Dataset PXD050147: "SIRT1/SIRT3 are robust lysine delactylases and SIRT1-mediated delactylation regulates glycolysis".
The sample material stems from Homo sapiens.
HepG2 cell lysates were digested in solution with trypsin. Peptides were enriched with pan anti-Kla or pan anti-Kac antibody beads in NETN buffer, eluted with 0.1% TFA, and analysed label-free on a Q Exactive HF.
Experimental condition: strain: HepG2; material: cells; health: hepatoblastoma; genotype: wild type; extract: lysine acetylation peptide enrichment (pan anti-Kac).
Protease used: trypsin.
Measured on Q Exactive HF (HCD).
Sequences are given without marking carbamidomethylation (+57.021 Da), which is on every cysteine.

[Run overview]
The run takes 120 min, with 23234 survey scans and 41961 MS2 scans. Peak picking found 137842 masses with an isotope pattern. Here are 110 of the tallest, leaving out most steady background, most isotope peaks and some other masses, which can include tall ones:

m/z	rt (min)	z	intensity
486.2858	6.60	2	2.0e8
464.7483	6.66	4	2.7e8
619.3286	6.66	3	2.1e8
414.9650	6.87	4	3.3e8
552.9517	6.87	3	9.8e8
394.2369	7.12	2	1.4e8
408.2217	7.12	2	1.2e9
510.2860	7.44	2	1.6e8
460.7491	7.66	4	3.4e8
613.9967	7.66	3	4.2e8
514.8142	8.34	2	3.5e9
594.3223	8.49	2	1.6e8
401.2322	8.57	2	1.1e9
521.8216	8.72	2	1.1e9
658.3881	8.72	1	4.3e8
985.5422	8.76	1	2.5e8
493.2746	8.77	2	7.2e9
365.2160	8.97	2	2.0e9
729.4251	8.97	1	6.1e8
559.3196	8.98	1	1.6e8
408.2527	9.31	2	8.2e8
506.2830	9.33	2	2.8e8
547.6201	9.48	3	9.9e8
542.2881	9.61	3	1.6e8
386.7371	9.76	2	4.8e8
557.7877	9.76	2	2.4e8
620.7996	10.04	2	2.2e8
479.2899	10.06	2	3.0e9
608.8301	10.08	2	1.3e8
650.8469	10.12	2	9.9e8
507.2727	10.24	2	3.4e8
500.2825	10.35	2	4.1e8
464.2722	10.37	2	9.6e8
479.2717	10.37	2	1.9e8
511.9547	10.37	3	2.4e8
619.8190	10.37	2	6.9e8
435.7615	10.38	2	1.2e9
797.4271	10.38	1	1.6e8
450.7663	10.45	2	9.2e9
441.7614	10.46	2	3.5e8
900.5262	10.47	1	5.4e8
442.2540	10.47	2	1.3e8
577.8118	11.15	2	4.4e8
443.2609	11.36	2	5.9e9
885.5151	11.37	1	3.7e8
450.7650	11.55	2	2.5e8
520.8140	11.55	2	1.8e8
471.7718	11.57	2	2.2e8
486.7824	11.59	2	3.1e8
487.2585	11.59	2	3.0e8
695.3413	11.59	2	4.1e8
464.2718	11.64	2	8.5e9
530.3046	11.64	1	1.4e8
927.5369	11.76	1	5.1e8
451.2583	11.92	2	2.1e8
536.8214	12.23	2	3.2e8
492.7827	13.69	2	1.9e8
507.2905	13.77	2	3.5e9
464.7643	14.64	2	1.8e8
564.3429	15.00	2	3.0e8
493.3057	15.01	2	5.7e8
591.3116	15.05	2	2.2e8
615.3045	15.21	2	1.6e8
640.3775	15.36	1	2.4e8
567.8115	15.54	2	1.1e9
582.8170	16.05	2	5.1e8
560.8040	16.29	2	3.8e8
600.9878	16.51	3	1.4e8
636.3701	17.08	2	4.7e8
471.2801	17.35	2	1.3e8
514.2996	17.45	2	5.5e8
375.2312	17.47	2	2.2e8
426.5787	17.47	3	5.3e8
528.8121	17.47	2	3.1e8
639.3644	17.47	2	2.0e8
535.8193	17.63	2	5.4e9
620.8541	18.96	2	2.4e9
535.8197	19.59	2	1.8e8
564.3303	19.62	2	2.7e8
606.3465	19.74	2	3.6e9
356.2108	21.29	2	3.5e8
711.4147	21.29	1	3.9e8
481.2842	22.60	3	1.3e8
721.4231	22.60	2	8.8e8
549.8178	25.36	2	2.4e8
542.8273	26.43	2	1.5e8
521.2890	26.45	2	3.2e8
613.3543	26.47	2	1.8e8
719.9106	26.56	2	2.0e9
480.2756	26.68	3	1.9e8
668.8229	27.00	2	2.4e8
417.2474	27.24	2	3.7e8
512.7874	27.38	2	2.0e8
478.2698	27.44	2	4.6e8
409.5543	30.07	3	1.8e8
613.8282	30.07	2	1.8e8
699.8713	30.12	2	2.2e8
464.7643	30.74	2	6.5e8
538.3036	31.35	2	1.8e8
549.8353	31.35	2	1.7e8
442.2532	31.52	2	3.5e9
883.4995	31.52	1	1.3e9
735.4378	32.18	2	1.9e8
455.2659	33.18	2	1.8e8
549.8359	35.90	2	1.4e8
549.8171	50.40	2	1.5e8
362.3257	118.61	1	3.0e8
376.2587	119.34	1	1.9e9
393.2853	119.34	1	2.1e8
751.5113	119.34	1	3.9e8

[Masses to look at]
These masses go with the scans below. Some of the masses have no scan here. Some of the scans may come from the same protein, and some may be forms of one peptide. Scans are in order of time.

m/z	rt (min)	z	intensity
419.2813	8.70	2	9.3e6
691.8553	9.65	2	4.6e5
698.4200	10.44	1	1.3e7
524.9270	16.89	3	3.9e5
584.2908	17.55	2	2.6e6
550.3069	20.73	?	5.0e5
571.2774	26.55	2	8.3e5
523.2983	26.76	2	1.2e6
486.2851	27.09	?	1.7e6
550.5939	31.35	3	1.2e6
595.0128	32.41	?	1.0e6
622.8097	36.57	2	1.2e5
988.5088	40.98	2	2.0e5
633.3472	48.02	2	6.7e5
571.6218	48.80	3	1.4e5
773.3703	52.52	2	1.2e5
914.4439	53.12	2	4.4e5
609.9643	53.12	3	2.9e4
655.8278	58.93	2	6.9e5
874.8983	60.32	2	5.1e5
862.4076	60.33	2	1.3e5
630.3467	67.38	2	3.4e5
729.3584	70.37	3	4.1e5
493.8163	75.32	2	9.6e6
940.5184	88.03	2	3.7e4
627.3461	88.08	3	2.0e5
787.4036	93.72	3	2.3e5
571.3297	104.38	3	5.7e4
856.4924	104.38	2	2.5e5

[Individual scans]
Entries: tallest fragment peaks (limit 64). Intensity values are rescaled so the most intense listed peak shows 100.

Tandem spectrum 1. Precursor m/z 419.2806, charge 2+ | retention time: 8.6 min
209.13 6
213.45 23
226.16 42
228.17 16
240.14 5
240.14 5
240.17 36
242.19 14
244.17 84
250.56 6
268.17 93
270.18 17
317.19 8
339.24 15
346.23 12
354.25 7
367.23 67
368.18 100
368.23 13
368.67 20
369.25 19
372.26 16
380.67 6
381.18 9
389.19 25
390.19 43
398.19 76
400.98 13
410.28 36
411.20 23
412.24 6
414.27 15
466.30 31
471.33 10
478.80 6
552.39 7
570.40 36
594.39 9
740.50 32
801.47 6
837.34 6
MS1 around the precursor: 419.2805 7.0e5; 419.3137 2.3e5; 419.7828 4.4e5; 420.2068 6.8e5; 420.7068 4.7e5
What each peak is: y2 +PK = 244.17 | y3 +K = 372.26 | y4 +V = 471.33 | y5 +V = 570.40 | y6 +K[Acetyl] = 740.50 | b2 +PK[Acetyl] = 268.17 | b3 +V = 367.23 | b4 +V = 466.30 | b6(2+) +KP = 346.23 | y2-H2O = 226.16 | y3-H2O = 354.25 | a2 = 240.17 | a3 = 339.24 | parent-H2O(2+) = 410.28 | internal-VK = 228.17 | internal-K[Acetyl]V-CO = 242.19 | internal-K[Acetyl]V = 270.18 | internal-K[Acetyl]VV = 369.25
Peptide call: PK[Acetyl]VVKPK (prob. 0.99)

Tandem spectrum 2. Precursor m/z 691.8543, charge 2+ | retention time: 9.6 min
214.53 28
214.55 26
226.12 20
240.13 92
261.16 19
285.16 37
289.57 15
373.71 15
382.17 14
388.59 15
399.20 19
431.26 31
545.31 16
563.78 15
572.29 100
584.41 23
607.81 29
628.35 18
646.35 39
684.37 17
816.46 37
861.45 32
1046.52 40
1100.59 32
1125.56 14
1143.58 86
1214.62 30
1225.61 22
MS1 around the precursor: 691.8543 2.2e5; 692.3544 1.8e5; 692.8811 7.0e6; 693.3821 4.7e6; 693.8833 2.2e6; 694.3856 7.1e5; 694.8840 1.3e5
What each peak is: y2 +NK = 261.16 | y3 +K[Acetyl] = 431.26 | y8 = 861.45 | y11 +GGA = 1046.52 | y12 +P = 1143.58 | y12(2+) = 572.29 | y13 +A = 1214.62 | y13(2+) = 607.81 | b3 +PAA = 240.13 | y12-H2O = 1125.56 | y12-NH3(2+) = 563.78 | internal-APG = 226.12 | internal-K[Acetyl]N = 285.16
Peptide call: PAAPGGAGNTGTK[Acetyl]NK (prob. 0.85); or something else (prob. 0.15)

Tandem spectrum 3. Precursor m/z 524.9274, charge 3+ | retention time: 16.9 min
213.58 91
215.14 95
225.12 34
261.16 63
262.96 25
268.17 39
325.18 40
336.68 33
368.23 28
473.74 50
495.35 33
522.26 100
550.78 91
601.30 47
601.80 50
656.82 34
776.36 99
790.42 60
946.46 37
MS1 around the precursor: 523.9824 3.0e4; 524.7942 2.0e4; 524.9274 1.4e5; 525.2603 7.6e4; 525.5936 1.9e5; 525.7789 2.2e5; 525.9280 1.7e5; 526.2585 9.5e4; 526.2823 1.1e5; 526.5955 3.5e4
What each peak is: y3 +GGK = 261.16 | y8 = 776.36 | y9 +K[Acetyl] = 946.46 | y9(2+) = 473.74 | y10(2+) +P = 522.26 | y11(2+) +G = 550.78 | y12(2+) +T = 601.30 | b2-H2O = 225.12 | a2 = 215.14 | internal-PK[Acetyl] = 268.17 | internal-GPK[Acetyl] = 325.18 | y12(2+)+i = 601.80
Peptide call: ELETGPK[Acetyl]ASHGYGGK (prob. 0.90)

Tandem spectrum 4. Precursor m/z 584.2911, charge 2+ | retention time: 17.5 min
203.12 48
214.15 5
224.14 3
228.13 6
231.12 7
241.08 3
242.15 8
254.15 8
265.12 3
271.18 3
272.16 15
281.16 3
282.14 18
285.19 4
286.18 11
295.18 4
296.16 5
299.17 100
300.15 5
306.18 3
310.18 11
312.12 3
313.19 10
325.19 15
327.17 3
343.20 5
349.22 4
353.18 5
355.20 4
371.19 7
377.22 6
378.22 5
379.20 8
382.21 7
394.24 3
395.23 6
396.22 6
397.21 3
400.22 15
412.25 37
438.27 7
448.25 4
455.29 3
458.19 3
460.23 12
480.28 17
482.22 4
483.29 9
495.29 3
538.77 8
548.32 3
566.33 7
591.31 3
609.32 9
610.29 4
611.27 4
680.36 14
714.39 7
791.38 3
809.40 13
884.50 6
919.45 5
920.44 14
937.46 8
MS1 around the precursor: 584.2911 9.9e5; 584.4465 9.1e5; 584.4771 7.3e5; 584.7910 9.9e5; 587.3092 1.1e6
What each peak is: y2 +YK = 310.18 | y3 +K[Acetyl] = 480.28 | y4 +E = 609.32 | y5 +A = 680.36 | y6 +E = 809.40 | y7 +Q = 937.46 | b2 +MV = 231.12 | y4-H2O = 591.31 | y4-H2O(2+) = 296.16 | y7-H2O = 919.45 | y7-H2O(2+) = 460.23 | a2 = 203.12 | internal-AEK[Acetyl]-H2O = 353.18 | internal-AEK[Acetyl] = 371.19 | internal-QEAE = 458.19
Peptide call: MVQEAEK[Acetyl]YK (prob. 0.98)

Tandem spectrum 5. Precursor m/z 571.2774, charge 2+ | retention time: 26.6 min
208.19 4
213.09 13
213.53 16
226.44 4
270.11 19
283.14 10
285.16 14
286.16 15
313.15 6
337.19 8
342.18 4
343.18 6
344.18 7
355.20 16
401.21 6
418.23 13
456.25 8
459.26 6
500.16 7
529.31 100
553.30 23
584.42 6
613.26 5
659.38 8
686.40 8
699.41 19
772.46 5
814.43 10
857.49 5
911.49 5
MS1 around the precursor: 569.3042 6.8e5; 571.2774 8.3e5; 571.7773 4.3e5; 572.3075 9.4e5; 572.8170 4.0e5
What each peak is: y4 = 529.31 | y6 +GI = 699.41 | y7 +D = 814.43 | y8 +P = 911.49 | y8(2+) = 456.25 | b5 = 500.16 | internal-PDG = 270.11 | internal-PSK[Acetyl]-H2O = 337.19 | internal-PSK[Acetyl] = 355.20
Peptide call: DDPDGIPSK[Acetyl]R (prob. 0.99)

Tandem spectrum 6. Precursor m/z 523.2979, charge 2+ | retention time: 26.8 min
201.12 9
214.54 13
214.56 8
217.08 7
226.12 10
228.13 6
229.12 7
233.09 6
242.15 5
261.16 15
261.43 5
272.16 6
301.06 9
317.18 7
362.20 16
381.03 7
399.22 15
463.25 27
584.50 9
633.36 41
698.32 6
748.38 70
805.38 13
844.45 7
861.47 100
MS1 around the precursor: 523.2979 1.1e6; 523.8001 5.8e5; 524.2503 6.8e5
What each peak is: y2 +NK = 261.16 | y3 +T = 362.20 | y4 +T = 463.25 | y5 +K[Acetyl] = 633.36 | y5(2+) = 317.18 | y6 +D = 748.38 | y7 +L = 861.47 | y7-NH3 = 844.45 | internal-LD-CO = 201.12 | internal-LD = 229.12 | internal-LDK[Acetyl] = 399.22
Peptide call: AILDK[Acetyl]TTNK (prob. 0.99)

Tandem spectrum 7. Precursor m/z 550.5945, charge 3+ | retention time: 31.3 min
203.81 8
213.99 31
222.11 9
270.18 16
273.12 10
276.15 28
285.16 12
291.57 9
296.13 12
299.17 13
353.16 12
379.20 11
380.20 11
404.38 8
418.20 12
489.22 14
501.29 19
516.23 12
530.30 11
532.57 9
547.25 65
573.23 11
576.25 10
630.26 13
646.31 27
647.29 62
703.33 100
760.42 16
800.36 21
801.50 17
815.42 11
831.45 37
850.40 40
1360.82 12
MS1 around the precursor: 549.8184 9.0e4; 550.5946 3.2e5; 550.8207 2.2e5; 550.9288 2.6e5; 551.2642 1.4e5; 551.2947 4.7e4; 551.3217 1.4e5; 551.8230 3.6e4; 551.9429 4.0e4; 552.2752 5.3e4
What each peak is: y3 +QDR = 418.20 | y4 +E = 547.25 | y5 +V = 646.31 | y6 +G = 703.33 | y7 +F = 850.40 | b3 +ASH = 296.13 | b4 +G = 353.16 | b5 +Y = 516.23 | b6 +G = 573.23 | b7 +G = 630.26 | b8 +K[Acetyl] = 800.36 | y2-NH3 = 273.12 | internal-GGK[Acetyl] = 285.16
Peptide call: ASHGYGGK[Acetyl]FGVEQDR (prob. 0.99)

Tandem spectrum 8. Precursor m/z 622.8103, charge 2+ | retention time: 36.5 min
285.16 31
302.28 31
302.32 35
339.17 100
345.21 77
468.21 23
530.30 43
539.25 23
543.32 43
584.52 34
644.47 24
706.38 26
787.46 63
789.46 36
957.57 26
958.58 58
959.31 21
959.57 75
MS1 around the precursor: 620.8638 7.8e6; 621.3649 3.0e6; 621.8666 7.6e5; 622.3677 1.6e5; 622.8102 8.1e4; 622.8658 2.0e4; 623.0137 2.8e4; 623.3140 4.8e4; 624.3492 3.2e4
What each peak is: y3 +PTK = 345.21 | y5 +PT = 543.32 | y6 +Y = 706.38 | b3 +[Gln->pyro-Glu]-QGK[Acetyl] = 339.17 | b4 +E = 468.21 | b5 +A = 539.25
Peptide call: [Gln->pyro-Glu]-QGK[Acetyl]EAYPTPTK (prob. 0.99)

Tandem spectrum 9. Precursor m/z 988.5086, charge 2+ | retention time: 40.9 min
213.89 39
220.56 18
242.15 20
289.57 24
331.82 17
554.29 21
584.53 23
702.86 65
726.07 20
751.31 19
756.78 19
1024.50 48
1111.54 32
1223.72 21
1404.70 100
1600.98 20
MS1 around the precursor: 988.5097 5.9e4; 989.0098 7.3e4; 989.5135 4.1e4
What each peak is: y9 = 1024.50 | y10 +S = 1111.54 | y13 +PPV = 1404.70 | y13(2+) = 702.86 | b2 +AK[Acetyl] = 242.15 | b5-H2O = 554.29
Peptide call: AK[Acetyl]TQTPPVSPAPQPTEER (prob. 0.60); or something else (prob. 0.40)

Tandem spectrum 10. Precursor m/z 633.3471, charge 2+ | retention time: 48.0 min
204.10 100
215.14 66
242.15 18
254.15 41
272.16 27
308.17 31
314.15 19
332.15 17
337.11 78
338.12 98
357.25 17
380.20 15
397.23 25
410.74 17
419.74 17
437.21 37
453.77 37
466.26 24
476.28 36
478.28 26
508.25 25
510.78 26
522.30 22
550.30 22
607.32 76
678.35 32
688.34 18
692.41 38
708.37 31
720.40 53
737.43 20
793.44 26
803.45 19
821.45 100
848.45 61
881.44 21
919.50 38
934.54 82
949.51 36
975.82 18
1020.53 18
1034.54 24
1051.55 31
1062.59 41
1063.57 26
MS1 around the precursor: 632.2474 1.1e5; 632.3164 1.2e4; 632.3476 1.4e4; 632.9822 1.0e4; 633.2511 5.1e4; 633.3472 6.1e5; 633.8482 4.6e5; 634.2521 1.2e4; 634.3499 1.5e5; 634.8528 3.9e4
What each peak is: y2 +AN = 204.10 | y3 +Q = 332.15 | y7 = 881.44 | y9 +GI = 1051.55 | b2 +LT = 215.14 | b3 +G = 272.16 | b6 +IK[Acetyl]H = 692.41 | b7 +E = 821.45 | b8 +L = 934.54 | b9 +Q = 1062.59 | y3-H2O = 314.15 | b3-H2O = 254.15 | b7-H2O = 803.45 | internal-HEL = 380.20 | internal-K[Acetyl]HE = 437.21 | internal-GIK[Acetyl]H = 478.28 | internal-HELQ = 508.25 | internal-IK[Acetyl]HE = 550.30
Peptide call: LTGIK[Acetyl]HELQAN (prob. 0.99)

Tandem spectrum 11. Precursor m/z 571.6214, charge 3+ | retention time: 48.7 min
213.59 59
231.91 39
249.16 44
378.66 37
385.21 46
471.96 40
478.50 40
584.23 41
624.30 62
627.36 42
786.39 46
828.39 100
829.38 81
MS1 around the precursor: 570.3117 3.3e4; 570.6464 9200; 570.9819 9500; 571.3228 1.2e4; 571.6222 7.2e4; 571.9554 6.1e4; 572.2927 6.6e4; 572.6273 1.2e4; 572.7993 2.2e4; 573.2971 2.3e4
What each peak is: y5 = 624.30 | y7 +GF = 828.39 | b7 = 786.39
Peptide call: DKVDK[Acetyl]SAVGFEYQGK (prob. 0.30); or DK[Acetyl]VDKSAVGFEYQGK (prob. 0.30); or something else (prob. 0.40)
Localization is not certain.

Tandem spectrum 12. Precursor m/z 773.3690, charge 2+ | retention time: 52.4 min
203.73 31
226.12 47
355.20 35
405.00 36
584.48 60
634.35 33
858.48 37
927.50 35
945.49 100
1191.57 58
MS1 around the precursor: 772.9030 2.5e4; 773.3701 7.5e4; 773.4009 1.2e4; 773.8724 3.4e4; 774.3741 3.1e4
What each peak is: y7 = 858.48 | y8 +S = 945.49 | y10 +DM = 1191.57 | b3 +GPA = 226.12 | y8-H2O = 927.50
Peptide call: GPAEDMSSK[Acetyl]LNQAR (prob. 0.70); or something else (prob. 0.30)

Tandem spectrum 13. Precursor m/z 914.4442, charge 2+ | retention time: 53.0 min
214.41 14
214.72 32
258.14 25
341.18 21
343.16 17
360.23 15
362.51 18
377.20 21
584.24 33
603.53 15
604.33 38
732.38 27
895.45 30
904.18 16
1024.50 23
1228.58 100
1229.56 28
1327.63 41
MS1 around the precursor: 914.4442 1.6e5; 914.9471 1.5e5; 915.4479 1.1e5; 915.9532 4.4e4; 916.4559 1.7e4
What each peak is: y3 +TEK = 377.20 | y5 +GK[Acetyl] = 604.33 | y6 +Q = 732.38 | y7 +Y = 895.45 | y8 +E = 1024.50 | y10 +GF = 1228.58 | y11 +V = 1327.63 | b3 +VDQ = 343.16 | y2-H2O = 258.14
Peptide call: VDQSAVGFEYQGK[Acetyl]TEK (prob. 0.99)

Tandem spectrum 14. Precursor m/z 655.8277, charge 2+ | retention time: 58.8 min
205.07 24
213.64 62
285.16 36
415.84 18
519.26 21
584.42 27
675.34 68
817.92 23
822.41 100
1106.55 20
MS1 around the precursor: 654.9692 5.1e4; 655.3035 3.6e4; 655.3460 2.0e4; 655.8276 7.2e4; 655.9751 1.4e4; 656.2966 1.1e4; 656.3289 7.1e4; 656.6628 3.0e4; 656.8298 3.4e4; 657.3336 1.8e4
What each peak is: y4 = 519.26 | y6 +GV = 675.34 | y7 +F = 822.41 | y10 +GGK[Acetyl] = 1106.55 | internal-GGK[Acetyl] = 285.16
Peptide call: GFGGK[Acetyl]FGVQTDR (prob. 0.90)

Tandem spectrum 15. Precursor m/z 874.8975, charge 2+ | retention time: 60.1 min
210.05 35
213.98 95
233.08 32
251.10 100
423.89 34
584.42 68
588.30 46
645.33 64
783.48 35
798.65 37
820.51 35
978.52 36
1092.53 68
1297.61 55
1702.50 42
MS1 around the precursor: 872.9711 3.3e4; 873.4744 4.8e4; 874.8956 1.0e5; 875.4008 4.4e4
What each peak is: y5 = 588.30 | y6 +G = 645.33 | y8 +K[Acetyl]Y = 978.52 | y10 +GG = 1092.53 | a2 = 251.10
Peptide call: DYSSGFGGK[Acetyl]YGVQADR (prob. 0.90)

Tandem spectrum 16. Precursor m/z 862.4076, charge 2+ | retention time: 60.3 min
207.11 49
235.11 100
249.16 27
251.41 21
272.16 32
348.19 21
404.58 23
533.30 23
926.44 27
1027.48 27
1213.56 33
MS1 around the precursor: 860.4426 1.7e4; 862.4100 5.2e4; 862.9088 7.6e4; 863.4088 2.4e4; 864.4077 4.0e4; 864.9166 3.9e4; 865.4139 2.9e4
What each peak is: y4 = 533.30 | y7 +YET = 926.44 | y8 +T = 1027.48 | y10 +DA = 1213.56 | b2 +YA = 235.11 | b3 +L = 348.19 | a2 = 207.11 | internal-TK[Acetyl] = 272.16
Peptide call: YALYDATYETK[Acetyl]ESK (prob. 0.75); or YALYDATYETKESK[Acetyl] (prob. 0.10)
Localization is not certain.

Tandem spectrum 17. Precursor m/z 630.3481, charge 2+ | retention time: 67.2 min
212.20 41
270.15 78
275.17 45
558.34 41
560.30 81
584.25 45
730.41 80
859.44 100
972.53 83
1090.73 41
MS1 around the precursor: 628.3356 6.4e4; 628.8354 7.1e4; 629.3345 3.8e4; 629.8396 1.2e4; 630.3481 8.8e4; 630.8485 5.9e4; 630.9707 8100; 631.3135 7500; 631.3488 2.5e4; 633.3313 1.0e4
What each peak is: y3 +GAK = 275.17 | y6 +GLD = 560.30 | y7 +K[Acetyl] = 730.41 | y8 +E = 859.44 | y9 +L = 972.53 | b3-H2O = 270.15
Peptide call: SSLLEK[Acetyl]GLDGAK (prob. 0.90)

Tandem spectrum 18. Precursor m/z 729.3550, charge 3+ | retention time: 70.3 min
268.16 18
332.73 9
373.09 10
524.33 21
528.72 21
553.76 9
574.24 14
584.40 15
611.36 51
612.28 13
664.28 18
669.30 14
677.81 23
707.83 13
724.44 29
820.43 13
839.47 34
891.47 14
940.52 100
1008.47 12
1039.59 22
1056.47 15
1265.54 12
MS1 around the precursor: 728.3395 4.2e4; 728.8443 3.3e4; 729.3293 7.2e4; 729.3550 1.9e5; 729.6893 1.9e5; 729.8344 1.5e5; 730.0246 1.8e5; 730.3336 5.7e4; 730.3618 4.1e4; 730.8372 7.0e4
What each peak is: y4 = 524.33 | y5 +S = 611.36 | y6 +I = 724.44 | y7 +D = 839.47 | y8 +T = 940.52 | y9 +V = 1039.59 | y19(2+) = 1008.47 | b2 +K[Acetyl]P = 268.16 | b11(2+) = 574.24
Peptide call: K[Acetyl]PTDGASSSNCVTDISHLVR (prob. 0.60); or [Acetyl]-KPTDGASSSNCVTDISHLVR (prob. 0.30)
Localization is not certain.

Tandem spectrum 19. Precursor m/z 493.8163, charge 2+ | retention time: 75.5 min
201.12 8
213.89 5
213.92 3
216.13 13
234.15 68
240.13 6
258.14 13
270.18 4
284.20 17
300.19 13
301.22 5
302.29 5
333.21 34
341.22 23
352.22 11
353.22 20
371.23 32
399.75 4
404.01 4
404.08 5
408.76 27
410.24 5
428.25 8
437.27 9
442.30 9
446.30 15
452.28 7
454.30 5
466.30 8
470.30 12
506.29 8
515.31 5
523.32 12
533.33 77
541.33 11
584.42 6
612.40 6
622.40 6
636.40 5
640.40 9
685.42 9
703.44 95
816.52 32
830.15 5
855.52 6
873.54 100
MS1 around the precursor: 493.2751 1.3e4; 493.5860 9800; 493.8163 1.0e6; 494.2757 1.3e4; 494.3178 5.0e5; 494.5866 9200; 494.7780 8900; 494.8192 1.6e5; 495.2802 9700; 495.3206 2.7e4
What each peak is: y2 +SK = 234.15 | y3 +V = 333.21 | y4 +L = 446.30 | y5 +S = 533.33 | y6 +K[Acetyl] = 703.44 | y6(2+) = 352.22 | y7 +L = 816.52 | y7(2+) = 408.76 | y8 +G = 873.54 | y8(2+) = 437.27 | b3 +LGL = 284.20 | b4 +K[Acetyl] = 454.30 | b5 +S = 541.33 | y2-H2O = 216.13 | y5-H2O = 515.31 | y6-H2O = 685.42 | b5-H2O = 523.32 | internal-SL = 201.12 | internal-K[Acetyl]S-H2O = 240.13 | internal-K[Acetyl]S = 258.14 | internal-SLV = 300.19 | internal-GLK[Acetyl] = 341.22 | internal-LK[Acetyl]S-H2O = 353.22 | internal-LK[Acetyl]S = 371.23 | internal-GLK[Acetyl]S = 428.25 | internal-K[Acetyl]SLV = 470.30
Peptide call: LGLK[Acetyl]SLVSK (prob. 0.75); or LGIK[Acetyl]SLVSK (prob. 0.25)
I/L variants: identical fragment masses.

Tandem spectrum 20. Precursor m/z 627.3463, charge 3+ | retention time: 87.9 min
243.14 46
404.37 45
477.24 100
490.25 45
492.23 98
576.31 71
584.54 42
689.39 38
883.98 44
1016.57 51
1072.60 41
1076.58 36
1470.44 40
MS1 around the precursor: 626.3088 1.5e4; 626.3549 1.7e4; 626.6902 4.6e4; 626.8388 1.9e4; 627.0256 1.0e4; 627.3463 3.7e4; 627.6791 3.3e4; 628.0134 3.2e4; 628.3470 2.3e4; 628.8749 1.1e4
What each peak is: y5 = 477.24 | y6 +V = 576.31 | y7 +L = 689.39 | y10 +DIV = 1016.57 | y16(2+) = 883.98 | b8(2+) = 490.25
Peptide call: LDK[Acetyl]SQIHDIVLVGGSTR (prob. 0.85); or something else (prob. 0.15)

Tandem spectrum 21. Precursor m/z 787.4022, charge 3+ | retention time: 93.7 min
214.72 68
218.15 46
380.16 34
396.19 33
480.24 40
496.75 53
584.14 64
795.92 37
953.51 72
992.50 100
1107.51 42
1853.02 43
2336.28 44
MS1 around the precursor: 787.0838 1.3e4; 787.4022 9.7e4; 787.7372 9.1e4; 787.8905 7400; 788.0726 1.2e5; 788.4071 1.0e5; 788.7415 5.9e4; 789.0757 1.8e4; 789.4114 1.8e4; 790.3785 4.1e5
What each peak is: y2 +AK = 218.15 | y4 +FD = 480.24 | y9 = 992.50 | y9(2+) = 496.75 | b9 = 953.51
Peptide call: LIGDAAK[Acetyl]NQVAMNPTNTVFDAK (prob. 0.50); or [Acetyl]-LIGDAAKNQVAMNPTNTVFDAK (prob. 0.10); or something else (prob. 0.40)
Localization is not certain.

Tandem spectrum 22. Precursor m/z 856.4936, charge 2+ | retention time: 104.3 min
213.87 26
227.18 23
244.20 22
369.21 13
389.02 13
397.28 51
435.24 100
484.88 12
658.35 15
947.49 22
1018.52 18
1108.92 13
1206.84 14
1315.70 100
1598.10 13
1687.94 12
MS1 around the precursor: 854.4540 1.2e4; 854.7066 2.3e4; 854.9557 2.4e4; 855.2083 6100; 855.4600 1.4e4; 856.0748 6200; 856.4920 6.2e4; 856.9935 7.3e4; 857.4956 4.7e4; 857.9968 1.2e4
What each peak is: y3 +PYR = 435.24 | y8 = 947.49 | y12 = 1315.70 | y12(2+) = 658.35 | b2 +LL = 227.18 | b3 +K[Acetyl] = 397.28 | internal-PSLA = 369.21
Peptide call: LLK[Acetyl]PSLAVNLADPYR (prob. 0.90)

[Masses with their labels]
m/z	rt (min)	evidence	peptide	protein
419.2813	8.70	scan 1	PK[Acetyl]VVKPK	H1-2
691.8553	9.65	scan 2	PAAPGGAGNTGTK[Acetyl]NK	CKAP5
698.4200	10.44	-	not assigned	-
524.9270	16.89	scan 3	ELETGPK[Acetyl]ASHGYGGK	CTTN
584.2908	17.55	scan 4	MVQEAEK[Acetyl]YK	HSPA8 (or a close relative)
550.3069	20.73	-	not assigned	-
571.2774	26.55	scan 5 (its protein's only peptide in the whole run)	DDPDGIPSK[Acetyl]R	ZMIZ1 (rests on one peptide)
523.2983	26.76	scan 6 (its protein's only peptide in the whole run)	AILDK[Acetyl]TTNK	RBMS1 (or a close relative) (rests on one peptide)
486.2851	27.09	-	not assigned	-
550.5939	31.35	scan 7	ASHGYGGK[Acetyl]FGVEQDR	CTTN
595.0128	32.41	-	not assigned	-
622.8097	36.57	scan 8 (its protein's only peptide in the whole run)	[Gln->pyro-Glu]-QGK[Acetyl]EAYPTPTK	OSBPL8 (rests on one peptide)
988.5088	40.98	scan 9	AK[Acetyl]TQTPPVSPAPQPTEER (uncertain)	CTTN, if the peptide is right
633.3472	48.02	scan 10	LTGIK[Acetyl]HELQAN	CFL1
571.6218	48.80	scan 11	DKVDK[Acetyl]SAVGFEYQGK (only a guess)	CTTN, if the peptide is right
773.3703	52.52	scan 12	GPAEDMSSK[Acetyl]LNQAR (uncertain)	CKAP5, if the peptide is right
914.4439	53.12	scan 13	VDQSAVGFEYQGK[Acetyl]TEK	CTTN
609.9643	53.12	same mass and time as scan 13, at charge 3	VDQSAVGFEYQGK[Acetyl]TEK	CTTN
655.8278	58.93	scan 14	GFGGK[Acetyl]FGVQTDR	CTTN
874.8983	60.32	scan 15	DYSSGFGGK[Acetyl]YGVQADR	CTTN
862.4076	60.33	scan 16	YALYDATYETK[Acetyl]ESK (site uncertain)	CFL1 (or a close relative)
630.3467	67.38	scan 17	SSLLEK[Acetyl]GLDGAK	DCD, a contaminant
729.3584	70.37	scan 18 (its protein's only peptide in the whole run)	K[Acetyl]PTDGASSSNCVTDISHLVR (site uncertain)	NASP (rests on one peptide)
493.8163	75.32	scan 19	LGLK[Acetyl]SLVSK (I or L uncertain)	H1-2 (or a close relative)
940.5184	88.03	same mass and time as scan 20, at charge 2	LDK[Acetyl]SQIHDIVLVGGSTR	HSPA8
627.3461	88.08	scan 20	LDK[Acetyl]SQIHDIVLVGGSTR	HSPA8
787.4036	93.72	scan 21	LIGDAAK[Acetyl]NQVAMNPTNTVFDAK (uncertain)	HSPA8, if the peptide is right
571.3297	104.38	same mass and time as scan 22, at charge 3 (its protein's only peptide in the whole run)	LLK[Acetyl]PSLAVNLADPYR	JUNB (rests on one peptide)
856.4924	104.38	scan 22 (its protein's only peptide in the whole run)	LLK[Acetyl]PSLAVNLADPYR	JUNB (rests on one peptide)

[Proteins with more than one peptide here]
- Scans 1 and 19: 2 peptides of Histone H1.2 (H1-2, P16403). These scans cover residues 82-90 and 200-206 of its 213 residues. 1 of the peptides could also come from a close relative.
- Scans 3, 7, 13, 14 and 15: 5 peptides of Src substrate cortactin (CTTN, Q14247). These scans cover residues 73-94, 132-147, 153-168 and 231-242 of its 550 residues. Scans 9 and 11 may belong here too.
- Scans 4 and 20: 2 peptides of Heat shock cognate 71 kDa protein (HSPA8, P11142). These scans cover residues 326-342 and 518-526 of its 646 residues. 1 of the peptides could also come from a close relative. Scan 21 may belong here too.
- Scans 10 and 16: 2 peptides of Cofilin-1 (CFL1, P23528). These scans cover residues 82-95 and 128-138 of its 166 residues. 1 of the peptides could also come from a close relative.